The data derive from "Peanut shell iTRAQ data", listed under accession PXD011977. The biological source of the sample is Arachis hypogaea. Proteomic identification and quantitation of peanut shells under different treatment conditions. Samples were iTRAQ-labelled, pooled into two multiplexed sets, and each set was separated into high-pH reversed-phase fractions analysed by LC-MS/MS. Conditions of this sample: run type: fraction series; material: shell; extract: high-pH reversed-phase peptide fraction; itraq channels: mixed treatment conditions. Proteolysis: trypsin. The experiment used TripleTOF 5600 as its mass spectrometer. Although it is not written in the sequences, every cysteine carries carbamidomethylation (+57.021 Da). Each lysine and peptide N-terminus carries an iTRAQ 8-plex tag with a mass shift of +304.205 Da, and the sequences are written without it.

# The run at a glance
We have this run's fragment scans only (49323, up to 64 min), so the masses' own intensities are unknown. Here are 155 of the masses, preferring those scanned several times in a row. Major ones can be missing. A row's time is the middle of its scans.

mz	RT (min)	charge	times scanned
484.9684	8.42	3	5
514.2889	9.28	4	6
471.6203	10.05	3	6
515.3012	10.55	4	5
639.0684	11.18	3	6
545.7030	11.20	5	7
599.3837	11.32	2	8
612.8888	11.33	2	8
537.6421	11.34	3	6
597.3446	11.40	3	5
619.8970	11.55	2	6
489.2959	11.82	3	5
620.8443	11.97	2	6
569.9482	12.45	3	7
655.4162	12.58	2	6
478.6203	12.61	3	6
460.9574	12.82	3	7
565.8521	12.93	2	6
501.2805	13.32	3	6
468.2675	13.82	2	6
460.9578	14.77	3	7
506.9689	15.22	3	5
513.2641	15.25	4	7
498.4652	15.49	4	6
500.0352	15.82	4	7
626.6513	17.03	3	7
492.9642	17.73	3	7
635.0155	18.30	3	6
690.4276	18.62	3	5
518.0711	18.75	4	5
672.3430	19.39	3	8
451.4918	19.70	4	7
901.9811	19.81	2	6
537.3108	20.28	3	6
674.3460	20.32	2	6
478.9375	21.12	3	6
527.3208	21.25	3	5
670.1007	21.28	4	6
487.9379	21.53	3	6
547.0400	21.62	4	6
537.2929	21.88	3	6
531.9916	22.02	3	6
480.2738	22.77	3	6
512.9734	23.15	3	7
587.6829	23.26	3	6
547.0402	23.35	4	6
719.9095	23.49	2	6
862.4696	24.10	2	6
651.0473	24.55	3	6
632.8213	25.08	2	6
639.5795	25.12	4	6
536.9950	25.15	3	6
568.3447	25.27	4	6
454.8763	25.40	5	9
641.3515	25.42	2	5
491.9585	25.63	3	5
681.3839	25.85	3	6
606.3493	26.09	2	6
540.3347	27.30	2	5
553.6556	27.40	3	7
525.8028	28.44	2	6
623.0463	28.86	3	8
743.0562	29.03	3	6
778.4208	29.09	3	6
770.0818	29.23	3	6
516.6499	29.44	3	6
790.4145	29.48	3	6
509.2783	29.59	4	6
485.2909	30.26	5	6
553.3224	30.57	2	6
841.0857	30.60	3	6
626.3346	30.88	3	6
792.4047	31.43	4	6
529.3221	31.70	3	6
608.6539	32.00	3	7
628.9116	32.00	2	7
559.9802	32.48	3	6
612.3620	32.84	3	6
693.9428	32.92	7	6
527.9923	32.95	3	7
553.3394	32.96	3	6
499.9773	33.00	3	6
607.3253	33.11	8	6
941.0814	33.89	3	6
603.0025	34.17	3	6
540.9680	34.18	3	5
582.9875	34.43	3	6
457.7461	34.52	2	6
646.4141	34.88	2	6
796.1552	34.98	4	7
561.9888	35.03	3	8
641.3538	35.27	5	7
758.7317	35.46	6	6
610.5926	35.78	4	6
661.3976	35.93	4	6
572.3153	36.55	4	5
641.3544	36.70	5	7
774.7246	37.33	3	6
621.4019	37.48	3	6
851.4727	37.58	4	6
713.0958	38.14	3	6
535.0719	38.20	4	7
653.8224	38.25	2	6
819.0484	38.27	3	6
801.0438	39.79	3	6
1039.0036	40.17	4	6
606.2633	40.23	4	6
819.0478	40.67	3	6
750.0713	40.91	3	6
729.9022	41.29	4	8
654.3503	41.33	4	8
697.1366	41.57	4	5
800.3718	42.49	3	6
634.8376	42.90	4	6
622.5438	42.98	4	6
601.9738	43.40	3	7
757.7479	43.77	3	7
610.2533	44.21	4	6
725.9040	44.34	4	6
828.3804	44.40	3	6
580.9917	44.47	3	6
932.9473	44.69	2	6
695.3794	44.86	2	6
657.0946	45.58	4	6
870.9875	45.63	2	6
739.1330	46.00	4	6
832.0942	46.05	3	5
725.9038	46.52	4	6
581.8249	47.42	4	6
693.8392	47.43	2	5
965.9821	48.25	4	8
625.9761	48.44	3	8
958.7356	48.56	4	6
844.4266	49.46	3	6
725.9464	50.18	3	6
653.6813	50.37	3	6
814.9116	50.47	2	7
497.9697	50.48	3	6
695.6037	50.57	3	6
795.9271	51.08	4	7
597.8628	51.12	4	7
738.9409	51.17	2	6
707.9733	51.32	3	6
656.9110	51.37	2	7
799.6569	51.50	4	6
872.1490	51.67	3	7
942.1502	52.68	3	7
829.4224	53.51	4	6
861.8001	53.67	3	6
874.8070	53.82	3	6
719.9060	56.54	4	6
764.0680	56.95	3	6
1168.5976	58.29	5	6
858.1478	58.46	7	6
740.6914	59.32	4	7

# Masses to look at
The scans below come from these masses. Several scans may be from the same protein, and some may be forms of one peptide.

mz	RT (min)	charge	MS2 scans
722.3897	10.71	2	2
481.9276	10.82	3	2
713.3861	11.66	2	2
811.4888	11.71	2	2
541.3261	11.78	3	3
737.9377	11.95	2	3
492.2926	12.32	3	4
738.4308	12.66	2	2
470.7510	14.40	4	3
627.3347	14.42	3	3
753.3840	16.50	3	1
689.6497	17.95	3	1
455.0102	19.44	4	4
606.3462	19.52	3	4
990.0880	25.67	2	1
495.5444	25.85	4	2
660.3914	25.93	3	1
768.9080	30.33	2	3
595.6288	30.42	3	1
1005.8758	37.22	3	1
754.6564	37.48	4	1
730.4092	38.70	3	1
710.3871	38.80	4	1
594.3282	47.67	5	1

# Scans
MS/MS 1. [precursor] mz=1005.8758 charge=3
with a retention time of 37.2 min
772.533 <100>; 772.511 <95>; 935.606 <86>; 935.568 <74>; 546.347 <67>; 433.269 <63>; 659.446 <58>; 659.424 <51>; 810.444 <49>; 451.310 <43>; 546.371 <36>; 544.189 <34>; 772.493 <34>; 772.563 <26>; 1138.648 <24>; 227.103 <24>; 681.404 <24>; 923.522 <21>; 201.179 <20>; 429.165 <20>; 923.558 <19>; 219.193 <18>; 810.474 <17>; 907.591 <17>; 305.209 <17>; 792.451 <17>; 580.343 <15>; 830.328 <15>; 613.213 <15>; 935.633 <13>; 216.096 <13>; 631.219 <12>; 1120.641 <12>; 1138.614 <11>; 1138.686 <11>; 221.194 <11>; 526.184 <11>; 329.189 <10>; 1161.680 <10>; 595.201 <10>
Proposed sequence: QLLLYPESDDSAQLSQIETEK (confident, 99%)
From: Pyrophosphate--fructose 6-phosphate 1-phosphotransferase subunit alpha (PFP-ALPHA, A0A445B0R4)
Marked peaks: 216.096 -> int(SQ); 227.103 -> int(PE); 305.209 -> whole tag; 433.269 -> b1; 451.310 -> y1; 546.347 -> b2; 631.219 -> int(PESDDS); 659.446 -> b3; 681.404 -> y3; 772.533 -> b4; 792.451 -> y4-18; 810.444 -> y4; 923.522 -> y5; 935.568 -> b5; 1138.614 -> y7; 1161.680 -> b7

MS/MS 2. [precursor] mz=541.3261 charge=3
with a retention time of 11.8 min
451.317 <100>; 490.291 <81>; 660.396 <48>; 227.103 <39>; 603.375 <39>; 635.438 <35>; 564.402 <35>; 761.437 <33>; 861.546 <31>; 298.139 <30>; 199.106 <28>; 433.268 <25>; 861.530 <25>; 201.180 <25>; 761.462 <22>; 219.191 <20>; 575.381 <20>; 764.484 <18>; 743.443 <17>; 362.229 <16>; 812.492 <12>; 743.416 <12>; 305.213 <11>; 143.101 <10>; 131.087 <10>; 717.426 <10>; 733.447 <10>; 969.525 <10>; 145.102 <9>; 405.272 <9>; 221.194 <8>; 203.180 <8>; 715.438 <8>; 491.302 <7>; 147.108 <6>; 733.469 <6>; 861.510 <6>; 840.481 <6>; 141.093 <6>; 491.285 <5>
Proposed sequence: GAGIGTPEAIK (confident, 99%)
From: Aldehyde dehydrogenase domain-containing protein (Ahy_B01g056972, A0A445B037)
Marked peaks: 199.106 -> int(TP); 227.103 -> int(PE); 298.139 -> int(PEA); 305.213 -> whole tag; 362.229 -> b1; 405.272 -> a2; 433.268 -> b2; 451.317 -> y1; 490.291 -> b3; 564.402 -> y2; 575.381 -> a4; 603.375 -> b4; 635.438 -> y3; 660.396 -> b5; 733.447 -> a6; 761.437 -> b6; 764.484 -> y4; 840.481 -> b7-18; 861.530 -> y5; 969.525 -> b8-18

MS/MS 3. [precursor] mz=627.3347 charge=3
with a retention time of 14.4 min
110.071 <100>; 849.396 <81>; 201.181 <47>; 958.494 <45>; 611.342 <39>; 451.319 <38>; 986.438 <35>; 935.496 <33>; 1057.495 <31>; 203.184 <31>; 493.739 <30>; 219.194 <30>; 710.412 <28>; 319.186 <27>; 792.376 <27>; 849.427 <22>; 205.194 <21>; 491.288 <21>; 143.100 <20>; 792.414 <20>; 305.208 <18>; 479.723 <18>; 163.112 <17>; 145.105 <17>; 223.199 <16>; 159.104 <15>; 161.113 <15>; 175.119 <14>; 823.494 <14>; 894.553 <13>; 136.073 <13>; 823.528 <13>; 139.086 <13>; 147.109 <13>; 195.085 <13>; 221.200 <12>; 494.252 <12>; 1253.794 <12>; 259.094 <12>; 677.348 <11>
Proposed sequence: WGEDGHAIVCK (confident, 99%)
From: Aspergillus nuclease S1 (Ahy_A05g022245, A0A445D038)
Marked peaks: 110.071 -> imm. H; 195.085 -> int(GH); 305.208 -> whole tag; 451.319 -> y1; 491.288 -> b1; 493.739 -> b6(2+); 611.342 -> y2; 677.348 -> b3; 710.412 -> y3; 792.376 -> b4; 823.494 -> y4; 849.396 -> b5; 1057.495 -> b7

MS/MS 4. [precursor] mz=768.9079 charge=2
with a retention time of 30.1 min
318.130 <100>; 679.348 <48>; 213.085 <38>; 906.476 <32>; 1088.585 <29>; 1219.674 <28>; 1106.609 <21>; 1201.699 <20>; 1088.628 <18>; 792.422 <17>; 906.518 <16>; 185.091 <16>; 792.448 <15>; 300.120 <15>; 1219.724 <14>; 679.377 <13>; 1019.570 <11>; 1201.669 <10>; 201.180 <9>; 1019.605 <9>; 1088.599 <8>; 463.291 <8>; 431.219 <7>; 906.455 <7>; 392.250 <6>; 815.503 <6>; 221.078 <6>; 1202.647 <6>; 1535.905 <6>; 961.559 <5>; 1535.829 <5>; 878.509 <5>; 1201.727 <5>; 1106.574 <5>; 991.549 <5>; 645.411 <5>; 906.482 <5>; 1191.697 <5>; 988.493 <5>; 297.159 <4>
Proposed sequence: SATDINISLPDS (confident, 99%)
From: AT-hook motif nuclear-localized protein (Ahy_A02g005333, A0A445E6F4)
Marked peaks: 221.078 -> y2; 300.120 -> y3-18; 318.130 -> y3; 392.250 -> b1; 431.219 -> y4; 463.291 -> b2; 679.348 -> b4; 792.448 -> b5; 906.482 -> b6; 1019.570 -> b7; 1088.585 -> b8-18; 1106.609 -> b8; 1191.697 -> a9; 1201.669 -> b9-18; 1202.647 -> b9-17; 1219.674 -> b9

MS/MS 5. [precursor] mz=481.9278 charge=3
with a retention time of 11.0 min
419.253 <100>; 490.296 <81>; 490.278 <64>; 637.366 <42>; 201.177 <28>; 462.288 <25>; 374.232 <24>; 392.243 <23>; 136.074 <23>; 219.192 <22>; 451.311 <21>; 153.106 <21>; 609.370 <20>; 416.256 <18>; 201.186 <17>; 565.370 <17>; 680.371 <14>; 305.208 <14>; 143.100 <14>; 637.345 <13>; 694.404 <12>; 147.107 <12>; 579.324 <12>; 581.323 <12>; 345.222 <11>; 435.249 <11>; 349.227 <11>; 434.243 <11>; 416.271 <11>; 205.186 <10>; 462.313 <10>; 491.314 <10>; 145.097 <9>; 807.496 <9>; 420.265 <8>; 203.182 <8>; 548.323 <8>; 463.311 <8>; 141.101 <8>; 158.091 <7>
Proposed sequence: SVN(+0.98)GTTYAGLR (fairly confident, 90%)
From: Aldehyde dehydrogenase domain-containing protein (Ahy_B01g056972, A0A445B037)
Marked peaks: 136.074 -> imm. Y; 158.091 -> y1-17; 345.222 -> y3; 392.243 -> b1; 416.256 -> y4; 463.311 -> a2; 491.314 -> b2; 579.324 -> y5; 680.371 -> y6

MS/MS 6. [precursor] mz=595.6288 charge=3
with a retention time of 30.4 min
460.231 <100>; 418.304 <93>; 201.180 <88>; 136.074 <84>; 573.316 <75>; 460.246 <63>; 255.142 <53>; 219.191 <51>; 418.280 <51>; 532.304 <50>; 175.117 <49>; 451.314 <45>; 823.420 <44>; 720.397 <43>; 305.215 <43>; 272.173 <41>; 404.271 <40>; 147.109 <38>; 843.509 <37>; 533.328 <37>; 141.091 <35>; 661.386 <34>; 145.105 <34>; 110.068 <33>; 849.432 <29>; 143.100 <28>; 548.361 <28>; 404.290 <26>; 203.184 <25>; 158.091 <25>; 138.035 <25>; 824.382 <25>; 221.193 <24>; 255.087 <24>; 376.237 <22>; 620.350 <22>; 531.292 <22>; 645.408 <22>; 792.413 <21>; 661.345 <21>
Proposed sequence: IN(+0.98)SN(+0.98)GGSEFLGMPR (confident, 98%)
From: Valine--tRNA ligase, mitochondrial (Ahy_A10g047195, A0A445B1V1)
Marked peaks: 158.091 -> y1-17; 175.117 -> y1; 255.142 -> y2-17; 272.173 -> y2; 305.215 -> whole tag; 418.304 -> b1; 460.231 -> y4; 533.328 -> b2; 573.316 -> y5; 620.350 -> b3; 720.397 -> y6; 792.413 -> b5; 849.432 -> b6

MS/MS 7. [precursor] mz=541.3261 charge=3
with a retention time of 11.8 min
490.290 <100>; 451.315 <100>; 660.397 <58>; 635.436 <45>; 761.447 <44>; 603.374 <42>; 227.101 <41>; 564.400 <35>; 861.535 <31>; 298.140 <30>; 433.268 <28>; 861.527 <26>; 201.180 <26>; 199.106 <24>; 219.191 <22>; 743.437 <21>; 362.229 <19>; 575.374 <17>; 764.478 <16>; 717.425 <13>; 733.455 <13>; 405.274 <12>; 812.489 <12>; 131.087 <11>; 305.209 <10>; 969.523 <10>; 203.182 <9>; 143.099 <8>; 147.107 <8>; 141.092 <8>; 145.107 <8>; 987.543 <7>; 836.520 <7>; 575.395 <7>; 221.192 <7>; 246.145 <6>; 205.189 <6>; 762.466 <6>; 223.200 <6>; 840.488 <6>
The same precursor as scan 2 and at about the same time. The peaks in common include scan 2's b4, b5, b6, y1, y2, y3, y4 and y5.
Proposed sequence: GAGIGTPEAIK (confident, 99%)
From: Aldehyde dehydrogenase domain-containing protein (Ahy_B01g056972, A0A445B037)
Marked peaks: 199.106 -> int(TP); 227.101 -> int(PE); 298.140 -> int(PEA); 305.209 -> whole tag; 362.229 -> b1; 405.274 -> a2; 433.268 -> b2; 451.315 -> y1; 490.290 -> b3; 564.400 -> y2; 603.374 -> b4; 635.436 -> y3; 660.397 -> b5; 743.437 -> b6-18; 761.447 -> b6; 764.478 -> y4; 840.488 -> b7-18; 861.535 -> y5; 969.523 -> b8-18; 987.543 -> b8

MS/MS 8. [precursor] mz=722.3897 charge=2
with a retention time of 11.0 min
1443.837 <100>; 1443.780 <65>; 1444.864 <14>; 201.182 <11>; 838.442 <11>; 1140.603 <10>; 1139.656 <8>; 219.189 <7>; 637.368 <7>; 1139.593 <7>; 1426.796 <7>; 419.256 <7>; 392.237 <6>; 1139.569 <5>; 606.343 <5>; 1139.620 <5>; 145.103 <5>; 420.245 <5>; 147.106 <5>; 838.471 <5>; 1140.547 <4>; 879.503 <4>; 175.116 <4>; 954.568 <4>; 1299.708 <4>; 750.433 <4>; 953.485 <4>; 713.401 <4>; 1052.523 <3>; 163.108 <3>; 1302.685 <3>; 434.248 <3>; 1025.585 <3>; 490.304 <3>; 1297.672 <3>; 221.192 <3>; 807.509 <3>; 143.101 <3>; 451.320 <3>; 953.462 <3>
Proposed sequence: SVN(+0.98)GTTYAGLR (tentative, 60%)
From: Aldehyde dehydrogenase domain-containing protein (Ahy_B01g056972, A0A445B037), if the peptide is right
Marked peaks: 175.116 -> y1; 392.237 -> b1; 606.343 -> b3; 838.442 -> y8; 953.462 -> y9; 1052.523 -> y10; 1139.569 -> b9-17

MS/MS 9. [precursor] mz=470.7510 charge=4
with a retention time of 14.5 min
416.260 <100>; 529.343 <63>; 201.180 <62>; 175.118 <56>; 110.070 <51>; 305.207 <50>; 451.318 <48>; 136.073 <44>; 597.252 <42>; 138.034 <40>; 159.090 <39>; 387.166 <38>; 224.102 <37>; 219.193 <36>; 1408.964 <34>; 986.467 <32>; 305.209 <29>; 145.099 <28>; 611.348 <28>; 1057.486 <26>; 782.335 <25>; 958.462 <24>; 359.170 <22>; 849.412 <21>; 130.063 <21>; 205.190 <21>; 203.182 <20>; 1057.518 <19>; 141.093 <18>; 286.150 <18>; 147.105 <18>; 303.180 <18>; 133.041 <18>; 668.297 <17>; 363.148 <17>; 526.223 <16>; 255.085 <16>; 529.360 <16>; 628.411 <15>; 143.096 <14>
The same neutral mass as scan 3, in a different charge state and at about the same time. Shared peaks include scan 3's b5, b7, y1 and y2.
Proposed sequence: WGEDGHAIVCK (confident, 99%)
From: Aspergillus nuclease S1 (Ahy_A05g022245, A0A445D038)
Marked peaks: 110.070 -> imm. H; 159.090 -> imm. W; 451.318 -> y1; 611.348 -> y2; 849.412 -> b5; 958.462 -> a6; 986.467 -> b6; 1057.486 -> b7

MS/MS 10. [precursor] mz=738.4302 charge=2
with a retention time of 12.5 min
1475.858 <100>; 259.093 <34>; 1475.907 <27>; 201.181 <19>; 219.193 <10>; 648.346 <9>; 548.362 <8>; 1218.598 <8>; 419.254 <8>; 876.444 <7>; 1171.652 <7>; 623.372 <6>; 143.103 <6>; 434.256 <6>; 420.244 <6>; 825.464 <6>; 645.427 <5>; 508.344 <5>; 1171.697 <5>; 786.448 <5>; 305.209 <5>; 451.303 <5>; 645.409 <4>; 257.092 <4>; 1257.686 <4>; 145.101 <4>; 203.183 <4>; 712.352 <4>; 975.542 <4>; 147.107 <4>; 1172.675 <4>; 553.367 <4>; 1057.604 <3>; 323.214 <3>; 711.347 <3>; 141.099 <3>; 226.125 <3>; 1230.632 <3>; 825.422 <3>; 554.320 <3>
Proposed sequence: unknown

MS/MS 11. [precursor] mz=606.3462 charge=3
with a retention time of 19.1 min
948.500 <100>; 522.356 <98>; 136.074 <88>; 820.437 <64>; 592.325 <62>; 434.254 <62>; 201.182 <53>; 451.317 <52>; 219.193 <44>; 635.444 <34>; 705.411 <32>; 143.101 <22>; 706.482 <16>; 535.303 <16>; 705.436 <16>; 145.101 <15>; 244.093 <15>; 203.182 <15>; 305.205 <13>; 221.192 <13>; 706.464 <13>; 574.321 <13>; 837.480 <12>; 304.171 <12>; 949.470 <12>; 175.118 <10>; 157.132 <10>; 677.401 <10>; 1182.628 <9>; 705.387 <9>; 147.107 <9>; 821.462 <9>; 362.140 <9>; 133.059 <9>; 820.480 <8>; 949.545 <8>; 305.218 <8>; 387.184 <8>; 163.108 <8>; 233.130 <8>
Proposed sequence: ETGLDQYAIAK (confident, 99%)
From: CCT-theta (Ahy_A10g046958, A0A445B155)
Marked peaks: 136.074 -> imm. Y; 244.093 -> int(DQ); 434.254 -> b1; 451.317 -> y1; 522.356 -> y2; 535.303 -> b2; 574.321 -> b3-18; 592.325 -> b3; 635.444 -> y3; 705.411 -> b4; 706.482 -> y4; 820.437 -> b5; 948.500 -> b6

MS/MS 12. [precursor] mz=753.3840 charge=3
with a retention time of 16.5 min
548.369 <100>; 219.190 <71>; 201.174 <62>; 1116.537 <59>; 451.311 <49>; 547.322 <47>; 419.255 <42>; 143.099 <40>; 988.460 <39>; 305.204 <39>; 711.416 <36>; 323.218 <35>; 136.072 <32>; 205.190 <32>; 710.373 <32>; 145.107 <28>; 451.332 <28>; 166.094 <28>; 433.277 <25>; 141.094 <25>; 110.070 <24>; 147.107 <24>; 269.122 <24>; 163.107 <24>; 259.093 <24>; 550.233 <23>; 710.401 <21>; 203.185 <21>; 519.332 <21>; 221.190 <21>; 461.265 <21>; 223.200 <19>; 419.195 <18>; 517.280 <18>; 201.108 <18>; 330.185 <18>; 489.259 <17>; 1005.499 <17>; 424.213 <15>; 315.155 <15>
Proposed sequence: NQYYDQPGNYYPK (confident, 99%)
From: Glycine-rich protein (Ahy_A05g025637, A0A445D967)
Marked peaks: 269.122 -> int(PGN); 419.255 -> b1; 451.311 -> y1; 547.322 -> b2; 548.369 -> y2; 710.373 -> b3; 988.460 -> b5; 1116.537 -> b6

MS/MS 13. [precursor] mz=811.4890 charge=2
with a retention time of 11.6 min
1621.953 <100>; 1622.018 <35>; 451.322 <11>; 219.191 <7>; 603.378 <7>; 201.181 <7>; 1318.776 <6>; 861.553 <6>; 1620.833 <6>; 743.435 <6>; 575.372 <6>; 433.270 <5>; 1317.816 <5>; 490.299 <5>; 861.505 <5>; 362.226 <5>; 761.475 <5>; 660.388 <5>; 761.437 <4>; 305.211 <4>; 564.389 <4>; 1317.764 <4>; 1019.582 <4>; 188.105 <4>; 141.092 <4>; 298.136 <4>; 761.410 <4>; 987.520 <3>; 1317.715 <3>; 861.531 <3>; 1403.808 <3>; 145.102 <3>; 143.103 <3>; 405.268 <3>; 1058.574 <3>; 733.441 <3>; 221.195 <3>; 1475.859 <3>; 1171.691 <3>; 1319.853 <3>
The same neutral mass as scan 2, at another charge and at about the same time. Shared peaks include that scan's b2, b3, b4, b5, b6, y1 and y5.
Proposed sequence: GAGIGTPEAIK (confident, 99%)
From: Aldehyde dehydrogenase domain-containing protein (Ahy_B01g056972, A0A445B037)
Marked peaks: 305.211 -> whole tag; 405.268 -> a2; 433.270 -> b2; 451.322 -> y1; 490.299 -> b3; 603.378 -> b4; 660.388 -> b5; 743.435 -> b6-18; 761.437 -> b6; 861.531 -> y5; 1058.574 -> b9; 1171.691 -> y9-18

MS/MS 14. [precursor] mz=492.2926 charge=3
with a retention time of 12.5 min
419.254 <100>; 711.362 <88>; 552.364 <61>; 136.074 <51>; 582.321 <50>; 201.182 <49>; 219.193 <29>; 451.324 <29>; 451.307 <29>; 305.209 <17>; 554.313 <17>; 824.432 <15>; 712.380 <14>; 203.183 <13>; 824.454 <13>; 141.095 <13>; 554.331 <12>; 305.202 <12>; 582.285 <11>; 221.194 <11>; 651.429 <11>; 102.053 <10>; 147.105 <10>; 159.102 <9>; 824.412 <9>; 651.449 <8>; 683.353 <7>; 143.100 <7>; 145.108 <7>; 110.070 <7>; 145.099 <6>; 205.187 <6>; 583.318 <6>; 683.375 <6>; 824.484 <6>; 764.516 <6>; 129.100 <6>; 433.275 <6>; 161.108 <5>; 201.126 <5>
Proposed sequence: NYELVTK (confident, 99%)
From: Aldehyde dehydrogenase domain-containing protein (Ahy_B01g056972, A0A445B037)
Marked peaks: 102.053 -> imm. E; 136.074 -> imm. Y; 419.254 -> b1; 451.324 -> y1; 552.364 -> y2; 554.331 -> a2; 582.321 -> b2; 651.429 -> y3; 683.375 -> a3; 711.362 -> b3; 764.516 -> y4; 824.454 -> b4

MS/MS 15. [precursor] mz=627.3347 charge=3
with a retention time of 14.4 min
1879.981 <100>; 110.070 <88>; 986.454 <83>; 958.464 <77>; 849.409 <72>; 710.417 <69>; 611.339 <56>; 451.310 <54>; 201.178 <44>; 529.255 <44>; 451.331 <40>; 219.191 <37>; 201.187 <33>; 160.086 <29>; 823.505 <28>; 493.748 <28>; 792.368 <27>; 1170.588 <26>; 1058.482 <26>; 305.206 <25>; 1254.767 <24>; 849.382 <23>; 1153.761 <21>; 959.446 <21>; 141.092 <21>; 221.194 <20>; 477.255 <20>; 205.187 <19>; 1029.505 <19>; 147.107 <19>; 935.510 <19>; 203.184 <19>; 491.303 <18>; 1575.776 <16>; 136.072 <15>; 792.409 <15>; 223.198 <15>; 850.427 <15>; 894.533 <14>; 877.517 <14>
The same precursor as scan 3 and at about the same time. Recurring here: that scan's b4, b5, y1, y2, y3 and y4.
Proposed sequence: WGEDGHAIVCK (confident, 99%)
From: Aspergillus nuclease S1 (Ahy_A05g022245, A0A445D038)
Marked peaks: 110.070 -> imm. H; 451.310 -> y1; 529.255 -> b7(2+); 611.339 -> y2; 710.417 -> y3; 792.368 -> b4; 823.505 -> y4; 849.409 -> b5; 877.517 -> y5-17; 894.533 -> y5; 958.464 -> a6; 986.454 -> b6; 1170.588 -> b8; 1879.981 -> p

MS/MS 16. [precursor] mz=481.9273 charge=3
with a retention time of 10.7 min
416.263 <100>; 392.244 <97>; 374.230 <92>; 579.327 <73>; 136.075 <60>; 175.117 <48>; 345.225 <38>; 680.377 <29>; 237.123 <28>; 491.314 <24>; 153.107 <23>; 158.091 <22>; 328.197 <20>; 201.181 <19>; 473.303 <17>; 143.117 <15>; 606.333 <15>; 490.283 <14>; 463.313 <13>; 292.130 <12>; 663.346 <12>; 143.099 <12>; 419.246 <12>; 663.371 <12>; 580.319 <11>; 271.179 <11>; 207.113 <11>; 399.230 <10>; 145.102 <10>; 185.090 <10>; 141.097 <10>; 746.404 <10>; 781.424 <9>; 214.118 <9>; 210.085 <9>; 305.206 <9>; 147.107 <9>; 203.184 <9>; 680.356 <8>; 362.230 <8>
The same precursor as scan 5 and at about the same time. Shared peaks include that scan's b1, b2, y3, y4, y5 and y6.
Proposed sequence: SVN(+0.98)GTTYAGLR (confident, 99%)
From: Aldehyde dehydrogenase domain-containing protein (Ahy_B01g056972, A0A445B037)
Marked peaks: 136.075 -> imm. Y; 158.091 -> y1-17; 175.117 -> y1; 271.179 -> y2-17; 292.130 -> int(YAG); 328.197 -> y3-17; 345.225 -> y3; 392.244 -> b1; 399.230 -> y4-17; 416.263 -> y4; 463.313 -> a2; 473.303 -> b2-18; 491.314 -> b2; 579.327 -> y5; 606.333 -> b3; 663.346 -> y6-17; 663.371 -> b4; 680.377 -> y6; 746.404 -> b5-18; 781.424 -> y7

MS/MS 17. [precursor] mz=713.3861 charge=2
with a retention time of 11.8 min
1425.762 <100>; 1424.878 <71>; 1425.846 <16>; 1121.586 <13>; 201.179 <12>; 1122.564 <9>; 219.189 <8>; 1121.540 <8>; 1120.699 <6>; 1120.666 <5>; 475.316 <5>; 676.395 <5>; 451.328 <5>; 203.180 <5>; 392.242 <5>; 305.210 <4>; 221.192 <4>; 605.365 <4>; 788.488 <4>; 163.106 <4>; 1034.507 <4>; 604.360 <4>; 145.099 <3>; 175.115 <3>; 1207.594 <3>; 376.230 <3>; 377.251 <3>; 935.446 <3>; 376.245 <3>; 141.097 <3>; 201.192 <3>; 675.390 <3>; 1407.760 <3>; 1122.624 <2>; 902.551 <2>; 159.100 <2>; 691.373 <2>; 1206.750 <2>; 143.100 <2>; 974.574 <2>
Proposed sequence: no peptide assigned

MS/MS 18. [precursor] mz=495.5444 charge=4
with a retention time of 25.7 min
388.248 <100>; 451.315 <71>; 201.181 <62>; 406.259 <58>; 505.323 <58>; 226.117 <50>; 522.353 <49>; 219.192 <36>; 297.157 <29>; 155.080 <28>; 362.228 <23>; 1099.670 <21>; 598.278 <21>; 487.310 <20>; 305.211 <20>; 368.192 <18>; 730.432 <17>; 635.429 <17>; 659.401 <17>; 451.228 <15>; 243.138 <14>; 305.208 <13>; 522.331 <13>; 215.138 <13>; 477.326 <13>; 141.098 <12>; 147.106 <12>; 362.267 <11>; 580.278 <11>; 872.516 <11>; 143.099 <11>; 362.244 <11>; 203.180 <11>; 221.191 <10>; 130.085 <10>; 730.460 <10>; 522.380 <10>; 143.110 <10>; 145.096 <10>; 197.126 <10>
Proposed sequence: TVPGAAATEIELAK (confident, 99%)
From: CCT-theta (Ahy_A10g046958, A0A445B155)
Marked peaks: 226.117 -> int(PGA); 297.157 -> int(PGAA); 305.211 -> whole tag; 368.192 -> int(PGAAA); 406.259 -> b1; 451.315 -> y1; 477.326 -> a2; 487.310 -> b2-18; 505.323 -> b2; 522.353 -> y2; 635.429 -> y3; 659.401 -> b4; 730.432 -> b5; 872.516 -> b7

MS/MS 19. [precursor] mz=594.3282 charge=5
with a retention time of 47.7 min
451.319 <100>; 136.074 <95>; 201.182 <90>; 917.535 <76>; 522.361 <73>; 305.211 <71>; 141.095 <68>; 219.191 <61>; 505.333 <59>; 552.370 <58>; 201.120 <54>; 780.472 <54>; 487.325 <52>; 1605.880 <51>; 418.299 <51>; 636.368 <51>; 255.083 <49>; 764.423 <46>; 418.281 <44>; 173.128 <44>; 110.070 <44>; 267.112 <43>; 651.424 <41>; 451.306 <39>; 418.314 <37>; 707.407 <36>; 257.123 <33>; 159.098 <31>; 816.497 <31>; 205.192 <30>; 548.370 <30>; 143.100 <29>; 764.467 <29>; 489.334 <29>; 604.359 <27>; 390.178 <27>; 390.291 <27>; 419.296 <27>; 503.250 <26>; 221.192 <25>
Proposed sequence: ISMAGLNTGNVGYVANAIHEVTK (confident, 99%)
From: Aspartate aminotransferase (Ahy_B03g066626, A0A445A4K0)
Marked peaks: 110.070 -> imm. H; 136.074 -> imm. Y; 257.123 -> int(ANA); 305.211 -> whole tag; 418.299 -> b1; 451.319 -> y1; 487.325 -> b2-18; 505.333 -> b2; 552.370 -> y2; 636.368 -> b3; 651.424 -> y3; 707.407 -> b4; 764.423 -> b5; 780.472 -> y4; 917.535 -> y5; 1605.880 -> y12

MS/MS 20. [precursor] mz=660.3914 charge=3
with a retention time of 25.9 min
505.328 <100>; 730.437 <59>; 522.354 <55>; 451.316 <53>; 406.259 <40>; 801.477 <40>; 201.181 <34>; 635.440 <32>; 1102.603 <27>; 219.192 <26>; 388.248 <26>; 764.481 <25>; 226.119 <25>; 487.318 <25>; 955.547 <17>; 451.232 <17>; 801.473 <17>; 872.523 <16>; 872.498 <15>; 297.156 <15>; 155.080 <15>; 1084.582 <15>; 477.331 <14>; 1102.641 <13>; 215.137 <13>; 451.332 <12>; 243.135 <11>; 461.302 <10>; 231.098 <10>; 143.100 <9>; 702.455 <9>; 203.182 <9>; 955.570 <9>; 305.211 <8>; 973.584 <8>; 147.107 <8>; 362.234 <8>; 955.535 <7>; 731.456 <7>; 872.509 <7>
The same neutral mass as scan 18, in a different charge state and at about the same time. Recurring here: that scan's b1, b2, b5, b7, y1, y2 and y3.
Proposed sequence: TVPGAAATEIELAK (confident, 99%)
From: CCT-theta (Ahy_A10g046958, A0A445B155)
Marked peaks: 155.080 -> int(PG); 215.137 -> int(EI-28); 226.119 -> int(PGA); 231.098 -> int(TE); 243.135 -> int(EI); 297.156 -> int(PGAA); 305.211 -> whole tag; 406.259 -> b1; 451.316 -> y1; 477.331 -> a2; 487.318 -> b2-18; 505.328 -> b2; 522.354 -> y2; 635.440 -> y3; 730.437 -> b5; 764.481 -> y4; 801.477 -> b6; 872.509 -> b7; 955.547 -> b8-18; 1084.582 -> b9-18; 1102.603 -> b9

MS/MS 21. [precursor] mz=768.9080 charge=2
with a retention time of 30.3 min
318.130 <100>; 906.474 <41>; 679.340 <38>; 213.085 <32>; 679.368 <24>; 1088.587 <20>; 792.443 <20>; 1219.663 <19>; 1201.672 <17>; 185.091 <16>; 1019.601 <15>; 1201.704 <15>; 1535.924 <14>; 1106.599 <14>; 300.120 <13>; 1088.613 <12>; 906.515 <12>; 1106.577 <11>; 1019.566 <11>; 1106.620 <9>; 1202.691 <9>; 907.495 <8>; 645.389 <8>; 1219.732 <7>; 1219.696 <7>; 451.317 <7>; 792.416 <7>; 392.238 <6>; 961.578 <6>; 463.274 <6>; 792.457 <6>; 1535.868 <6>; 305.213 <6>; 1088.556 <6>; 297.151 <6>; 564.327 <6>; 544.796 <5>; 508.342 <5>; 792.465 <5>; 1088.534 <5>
The same precursor as scan 4 and at about the same time. The peaks in common include that scan's b5, b6, b7, b8, b9 and y3.
Proposed sequence: SATDINISLPDS (confident, 99%)
From: AT-hook motif nuclear-localized protein (Ahy_A02g005333, A0A445E6F4)
Marked peaks: 185.091 -> int(PD-28); 213.085 -> int(PD); 300.120 -> y3-18; 305.213 -> whole tag; 318.130 -> y3; 392.238 -> b1; 463.274 -> b2; 564.327 -> b3; 679.368 -> b4; 792.443 -> b5; 906.474 -> b6; 1019.566 -> b7; 1088.587 -> b8-18; 1106.599 -> b8; 1201.672 -> b9-18; 1219.696 -> b9

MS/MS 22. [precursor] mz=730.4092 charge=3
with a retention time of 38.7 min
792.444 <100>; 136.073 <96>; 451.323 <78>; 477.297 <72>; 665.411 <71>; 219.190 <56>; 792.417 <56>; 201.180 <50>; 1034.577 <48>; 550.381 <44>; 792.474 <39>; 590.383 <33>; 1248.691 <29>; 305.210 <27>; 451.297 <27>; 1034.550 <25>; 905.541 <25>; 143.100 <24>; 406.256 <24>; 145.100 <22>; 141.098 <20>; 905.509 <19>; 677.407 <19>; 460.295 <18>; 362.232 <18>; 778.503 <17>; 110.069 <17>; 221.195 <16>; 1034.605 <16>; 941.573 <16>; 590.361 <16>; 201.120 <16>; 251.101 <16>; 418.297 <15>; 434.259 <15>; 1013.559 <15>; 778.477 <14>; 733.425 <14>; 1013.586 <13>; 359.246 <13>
Proposed sequence: TAISDIEVDYIDVK (confident, 99%)
From: Valine--tRNA ligase, mitochondrial (Ahy_A10g047195, A0A445B1V1)
Marked peaks: 136.073 -> imm. Y; 406.256 -> b1; 451.323 -> y1; 477.297 -> b2; 550.381 -> y2; 590.383 -> b3; 665.411 -> y3; 677.407 -> b4; 778.503 -> y4; 792.444 -> b5; 905.509 -> b6; 941.573 -> y5; 1034.577 -> b7

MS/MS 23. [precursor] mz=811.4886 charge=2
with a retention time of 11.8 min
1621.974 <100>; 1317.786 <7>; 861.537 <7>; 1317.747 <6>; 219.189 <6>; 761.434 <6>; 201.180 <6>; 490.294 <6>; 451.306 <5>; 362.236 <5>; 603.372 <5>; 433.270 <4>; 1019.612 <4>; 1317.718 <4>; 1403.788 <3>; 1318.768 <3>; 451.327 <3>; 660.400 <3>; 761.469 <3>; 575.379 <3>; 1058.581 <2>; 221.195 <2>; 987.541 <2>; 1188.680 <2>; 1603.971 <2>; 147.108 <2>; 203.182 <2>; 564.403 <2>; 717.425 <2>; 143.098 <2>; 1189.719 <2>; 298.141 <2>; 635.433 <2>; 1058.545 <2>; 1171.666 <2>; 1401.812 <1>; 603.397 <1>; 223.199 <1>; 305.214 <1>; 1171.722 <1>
The same precursor as scan 13 and at about the same time. The peaks in common include scan 13's b2, b3, b4, b5, b9, y1 and y5.
Proposed sequence: GAGIGTPEAIK (confident, 99%)
From: Aldehyde dehydrogenase domain-containing protein (Ahy_B01g056972, A0A445B037)
Marked peaks: 298.141 -> int(PEA); 305.214 -> whole tag; 362.236 -> b1; 433.270 -> b2; 451.327 -> y1; 490.294 -> b3; 564.403 -> y2; 575.379 -> a4; 603.372 -> b4; 635.433 -> y3; 660.400 -> b5; 861.537 -> y5; 987.541 -> b8; 1019.612 -> y7; 1058.581 -> b9; 1171.666 -> b10; 1171.722 -> y9-18; 1189.719 -> y9; 1621.974 -> p

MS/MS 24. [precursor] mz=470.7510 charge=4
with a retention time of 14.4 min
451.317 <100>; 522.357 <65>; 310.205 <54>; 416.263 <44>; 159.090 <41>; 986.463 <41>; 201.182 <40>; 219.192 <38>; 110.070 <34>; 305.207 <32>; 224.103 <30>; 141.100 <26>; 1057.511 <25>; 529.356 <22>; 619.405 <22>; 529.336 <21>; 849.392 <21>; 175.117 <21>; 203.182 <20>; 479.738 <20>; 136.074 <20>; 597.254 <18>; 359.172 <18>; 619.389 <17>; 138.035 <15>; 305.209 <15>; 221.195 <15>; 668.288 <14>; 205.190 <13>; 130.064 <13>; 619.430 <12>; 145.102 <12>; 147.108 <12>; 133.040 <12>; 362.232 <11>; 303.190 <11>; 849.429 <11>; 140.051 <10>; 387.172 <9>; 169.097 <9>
Proposed sequence: WGEDGHAIVCK (doubtful, 30%)
From: Aspergillus nuclease S1 (Ahy_A05g022245, A0A445D038), if the peptide is right
Marked peaks: 110.070 -> imm. H; 159.090 -> imm. W; 451.317 -> y1; 849.392 -> b5; 986.463 -> b6; 1057.511 -> b7

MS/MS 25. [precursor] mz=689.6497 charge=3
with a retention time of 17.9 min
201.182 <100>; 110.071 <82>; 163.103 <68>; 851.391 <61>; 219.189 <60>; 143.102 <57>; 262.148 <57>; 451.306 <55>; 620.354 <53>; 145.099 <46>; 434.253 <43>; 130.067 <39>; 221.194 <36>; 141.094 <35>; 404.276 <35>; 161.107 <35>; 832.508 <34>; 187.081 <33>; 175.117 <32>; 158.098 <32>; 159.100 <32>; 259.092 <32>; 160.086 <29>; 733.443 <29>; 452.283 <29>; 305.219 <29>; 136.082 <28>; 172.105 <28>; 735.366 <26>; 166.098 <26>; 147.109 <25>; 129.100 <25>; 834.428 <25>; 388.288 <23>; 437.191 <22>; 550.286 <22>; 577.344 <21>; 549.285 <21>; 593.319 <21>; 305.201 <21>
Proposed sequence: EN(+0.98)WVNMHSMQQDSR (tentative, 55%)
From: AT-hook motif nuclear-localized protein (Ahy_A02g005333, A0A445E6F4), if the peptide is right
Marked peaks: 110.071 -> imm. H; 175.117 -> y1; 262.148 -> y2; 434.253 -> b1; 549.285 -> b2; 735.366 -> b3; 834.428 -> b4

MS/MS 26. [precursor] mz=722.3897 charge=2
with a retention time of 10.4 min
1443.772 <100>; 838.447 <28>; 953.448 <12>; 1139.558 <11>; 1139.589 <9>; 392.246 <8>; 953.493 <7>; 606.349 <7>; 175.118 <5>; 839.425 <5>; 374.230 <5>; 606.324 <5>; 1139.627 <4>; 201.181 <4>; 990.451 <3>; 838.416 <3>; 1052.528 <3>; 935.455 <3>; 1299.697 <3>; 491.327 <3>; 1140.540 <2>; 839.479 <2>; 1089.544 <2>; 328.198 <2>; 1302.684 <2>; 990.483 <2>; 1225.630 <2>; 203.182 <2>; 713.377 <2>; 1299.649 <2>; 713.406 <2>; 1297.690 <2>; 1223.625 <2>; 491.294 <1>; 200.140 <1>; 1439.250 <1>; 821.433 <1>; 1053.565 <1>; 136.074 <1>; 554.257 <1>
Proposed sequence: SVN(+0.98)GTTYAGLR (doubtful, 35%)
From: Aldehyde dehydrogenase domain-containing protein (Ahy_B01g056972, A0A445B037), if the peptide is right
Marked peaks: 136.074 -> imm. Y; 175.118 -> y1; 328.198 -> y3-17; 392.246 -> b1; 606.349 -> b3; 713.377 -> p-18(2+); 838.447 -> y8; 935.455 -> y9-18; 1052.528 -> y10; 1139.558 -> b9-17; 1443.772 -> p

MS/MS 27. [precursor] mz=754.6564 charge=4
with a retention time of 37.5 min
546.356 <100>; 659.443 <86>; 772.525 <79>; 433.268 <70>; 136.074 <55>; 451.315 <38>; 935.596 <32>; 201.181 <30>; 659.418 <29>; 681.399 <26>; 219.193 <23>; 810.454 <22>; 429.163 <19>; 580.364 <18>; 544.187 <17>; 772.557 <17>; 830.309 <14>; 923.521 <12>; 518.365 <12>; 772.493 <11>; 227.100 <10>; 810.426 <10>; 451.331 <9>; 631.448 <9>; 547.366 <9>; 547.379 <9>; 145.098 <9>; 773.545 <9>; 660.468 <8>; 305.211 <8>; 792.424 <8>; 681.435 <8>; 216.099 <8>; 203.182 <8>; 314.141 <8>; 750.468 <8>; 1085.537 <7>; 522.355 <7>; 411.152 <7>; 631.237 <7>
Same neutral mass as scan 1, at another charge and at about the same time. The peaks in common include that scan's b1, b2, b3, b4, y1, y3, y4 and y5.
Proposed sequence: QLLLYPESDDSAQLSQIETEK (confident, 99%)
From: Pyrophosphate--fructose 6-phosphate 1-phosphotransferase subunit alpha (PFP-ALPHA, A0A445B0R4)
Marked peaks: 136.074 -> imm. Y; 216.099 -> int(SQ); 305.211 -> whole tag; 429.163 -> int(PESD); 433.268 -> b1; 451.315 -> y1; 518.365 -> a2; 544.187 -> int(PESDD); 546.356 -> b2; 580.364 -> y2; 631.448 -> a3; 659.443 -> b3; 681.399 -> y3; 772.525 -> b4; 810.454 -> y4; 923.521 -> y5; 935.596 -> b5

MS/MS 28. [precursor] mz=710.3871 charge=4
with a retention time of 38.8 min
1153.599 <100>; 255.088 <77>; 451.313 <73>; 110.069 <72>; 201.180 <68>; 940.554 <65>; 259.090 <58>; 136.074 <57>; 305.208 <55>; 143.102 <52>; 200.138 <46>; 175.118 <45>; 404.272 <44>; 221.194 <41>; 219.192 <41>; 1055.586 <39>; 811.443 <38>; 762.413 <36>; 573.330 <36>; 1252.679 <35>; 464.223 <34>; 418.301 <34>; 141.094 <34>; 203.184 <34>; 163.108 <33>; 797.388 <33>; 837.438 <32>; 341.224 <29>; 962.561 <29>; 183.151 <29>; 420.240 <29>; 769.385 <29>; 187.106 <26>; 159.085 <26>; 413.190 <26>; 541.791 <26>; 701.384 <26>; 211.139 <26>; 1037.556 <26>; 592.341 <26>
Proposed sequence: M(+15.99)HAHLTAAVVSNDPLFLQEVIGR (fairly confident, 90%)
From: Aldehyde dehydrogenase domain-containing protein (Ahy_B01g056972, A0A445B037)
Marked peaks: 110.069 -> imm. H; 175.118 -> y1; 305.208 -> whole tag; 541.791 -> b7(2+); 573.330 -> y5; 701.384 -> y6; 797.388 -> b4; 1153.599 -> b8; 1252.679 -> b9

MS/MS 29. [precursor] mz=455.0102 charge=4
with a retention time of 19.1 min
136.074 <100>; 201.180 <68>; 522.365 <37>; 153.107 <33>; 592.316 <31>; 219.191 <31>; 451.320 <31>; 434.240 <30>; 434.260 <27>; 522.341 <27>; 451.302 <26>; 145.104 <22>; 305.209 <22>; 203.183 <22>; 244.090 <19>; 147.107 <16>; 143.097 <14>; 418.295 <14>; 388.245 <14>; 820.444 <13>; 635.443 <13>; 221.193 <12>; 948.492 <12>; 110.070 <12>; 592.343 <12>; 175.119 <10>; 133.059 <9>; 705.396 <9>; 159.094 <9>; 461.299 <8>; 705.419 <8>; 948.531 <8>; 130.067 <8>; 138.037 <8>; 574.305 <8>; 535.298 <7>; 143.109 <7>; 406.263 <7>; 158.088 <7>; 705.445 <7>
The same neutral mass as scan 11, at another charge and at about the same time. Recurring here: scan 11's b2, b3, b4, b5, b6, y1, y2 and y3.
Proposed sequence: ETGLDQYAIAK (confident, 99%)
From: CCT-theta (Ahy_A10g046958, A0A445B155)
Marked peaks: 136.074 -> imm. Y; 406.263 -> a1; 434.260 -> b1; 451.320 -> y1; 522.365 -> y2; 535.298 -> b2; 574.305 -> b3-18; 592.316 -> b3; 635.443 -> y3; 705.419 -> b4; 820.444 -> b5; 948.492 -> b6

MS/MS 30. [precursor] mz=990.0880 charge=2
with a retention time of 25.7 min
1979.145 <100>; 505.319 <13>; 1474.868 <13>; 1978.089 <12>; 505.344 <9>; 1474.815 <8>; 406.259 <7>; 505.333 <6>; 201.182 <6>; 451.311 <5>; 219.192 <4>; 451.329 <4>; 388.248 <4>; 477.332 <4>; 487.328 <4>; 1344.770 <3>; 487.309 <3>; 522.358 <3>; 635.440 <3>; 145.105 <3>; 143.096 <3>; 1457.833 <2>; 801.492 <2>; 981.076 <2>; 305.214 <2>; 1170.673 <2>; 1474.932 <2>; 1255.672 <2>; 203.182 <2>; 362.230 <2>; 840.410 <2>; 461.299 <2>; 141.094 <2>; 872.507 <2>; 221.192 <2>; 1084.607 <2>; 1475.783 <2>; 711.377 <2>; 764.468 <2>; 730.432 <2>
The same neutral mass as scan 20, at another charge and at about the same time. Shared peaks include that scan's b2, b5, b6, b7, y1, y2, y3 and y4.
Proposed sequence: TVPGAAATEIELAK (confident, 99%)
From: CCT-theta (Ahy_A10g046958, A0A445B155)
Marked peaks: 305.214 -> whole tag; 406.259 -> b1; 451.311 -> y1; 477.332 -> a2; 487.309 -> b2-18; 505.333 -> b2; 522.358 -> y2; 635.440 -> y3; 730.432 -> b5; 764.468 -> y4; 801.492 -> b6; 872.507 -> b7; 981.076 -> p-18(2+); 1084.607 -> b9-18; 1457.833 -> b12; 1474.868 -> y12

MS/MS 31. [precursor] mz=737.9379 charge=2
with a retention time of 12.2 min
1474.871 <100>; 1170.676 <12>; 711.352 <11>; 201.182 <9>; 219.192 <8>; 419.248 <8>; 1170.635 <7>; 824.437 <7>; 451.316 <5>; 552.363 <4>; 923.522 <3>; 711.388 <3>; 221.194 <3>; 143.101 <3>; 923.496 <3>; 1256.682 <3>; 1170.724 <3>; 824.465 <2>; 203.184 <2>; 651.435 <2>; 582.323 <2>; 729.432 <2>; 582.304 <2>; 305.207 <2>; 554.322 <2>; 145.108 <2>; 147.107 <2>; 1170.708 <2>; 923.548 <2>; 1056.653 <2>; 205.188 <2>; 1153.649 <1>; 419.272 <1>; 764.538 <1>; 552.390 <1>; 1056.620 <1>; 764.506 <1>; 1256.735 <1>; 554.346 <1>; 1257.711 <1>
Same neutral mass as scan 14, at another charge and at about the same time. Shared peaks include scan 14's b1, b2, b3, b4, y1, y2, y3 and y4.
Proposed sequence: NYELVTK (confident, 99%)
From: Aldehyde dehydrogenase domain-containing protein (Ahy_B01g056972, A0A445B037)
Marked peaks: 419.248 -> b1; 451.316 -> y1; 552.363 -> y2; 554.322 -> a2; 582.323 -> b2; 651.435 -> y3; 711.352 -> b3; 729.432 -> p-17(2+); 764.506 -> y4; 824.437 -> b4; 923.522 -> b5; 1056.620 -> y6; 1474.871 -> p

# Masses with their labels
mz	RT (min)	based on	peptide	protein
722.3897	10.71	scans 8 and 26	SVN(+0.98)GTTYAGLR (uncertain)	Aldehyde dehydrogenase domain-containing protein (A0A445B037), if the peptide is right
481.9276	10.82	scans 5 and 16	SVN(+0.98)GTTYAGLR	Aldehyde dehydrogenase domain-containing protein (A0A445B037)
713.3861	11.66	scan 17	unassigned	-
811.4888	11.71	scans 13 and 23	GAGIGTPEAIK	Aldehyde dehydrogenase domain-containing protein (A0A445B037)
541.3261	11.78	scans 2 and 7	GAGIGTPEAIK	Aldehyde dehydrogenase domain-containing protein (A0A445B037)
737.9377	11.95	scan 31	NYELVTK	Aldehyde dehydrogenase domain-containing protein (A0A445B037)
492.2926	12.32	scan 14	NYELVTK	Aldehyde dehydrogenase domain-containing protein (A0A445B037)
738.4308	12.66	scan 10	unassigned	-
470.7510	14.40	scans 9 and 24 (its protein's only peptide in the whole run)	WGEDGHAIVCK	Aspergillus nuclease S1 (A0A445D038) (rests on one peptide)
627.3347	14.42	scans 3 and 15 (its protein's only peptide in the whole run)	WGEDGHAIVCK	Aspergillus nuclease S1 (A0A445D038) (rests on one peptide)
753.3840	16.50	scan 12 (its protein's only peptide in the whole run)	NQYYDQPGNYYPK	Glycine-rich protein (A0A445D967) (rests on one peptide)
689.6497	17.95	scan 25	EN(+0.98)WVNMHSMQQDSR (uncertain)	AT-hook motif nuclear-localized protein (A0A445E6F4), if the peptide is right
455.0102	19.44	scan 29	ETGLDQYAIAK	CCT-theta (A0A445B155)
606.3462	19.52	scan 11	ETGLDQYAIAK	CCT-theta (A0A445B155)
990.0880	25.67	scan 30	TVPGAAATEIELAK	CCT-theta (A0A445B155)
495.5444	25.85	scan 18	TVPGAAATEIELAK	CCT-theta (A0A445B155)
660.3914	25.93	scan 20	TVPGAAATEIELAK	CCT-theta (A0A445B155)
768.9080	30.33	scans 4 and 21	SATDINISLPDS	AT-hook motif nuclear-localized protein (A0A445E6F4)
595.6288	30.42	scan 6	IN(+0.98)SN(+0.98)GGSEFLGMPR	Valine--tRNA ligase, mitochondrial (A0A445B1V1)
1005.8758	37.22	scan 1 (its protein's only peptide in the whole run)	QLLLYPESDDSAQLSQIETEK	PFP-ALPHA (rests on one peptide)
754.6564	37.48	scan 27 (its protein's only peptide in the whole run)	QLLLYPESDDSAQLSQIETEK	PFP-ALPHA (rests on one peptide)
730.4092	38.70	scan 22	TAISDIEVDYIDVK	Valine--tRNA ligase, mitochondrial (A0A445B1V1)
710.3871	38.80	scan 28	M(+15.99)HAHLTAAVVSNDPLFLQEVIGR	Aldehyde dehydrogenase domain-containing protein (A0A445B037)
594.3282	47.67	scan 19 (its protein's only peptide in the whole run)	ISMAGLNTGNVGYVANAIHEVTK	Aspartate aminotransferase (A0A445A4K0) (rests on one peptide)

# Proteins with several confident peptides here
- Scans 2, 5, 7, 13, 14, 16, 23, 28 and 31: 4 peptides of Aldehyde dehydrogenase domain-containing protein (Ahy_B01g056972, A0A445B037). These scans cover residues 430-436, 463-496 and 516-526 of its 552 residues. Scans 8 and 26 may belong here too.
- Scans 6 and 22: 2 peptides of Valine--tRNA ligase, mitochondrial (Ahy_A10g047195, A0A445B1V1). These scans cover residues 269-282 and 406-419 of its 1047 residues.
- Scans 11, 18, 20, 29 and 30: 2 peptides of CCT-theta (Ahy_A10g046958, A0A445B155). These scans cover residues 412-425 and 434-444 of its 547 residues.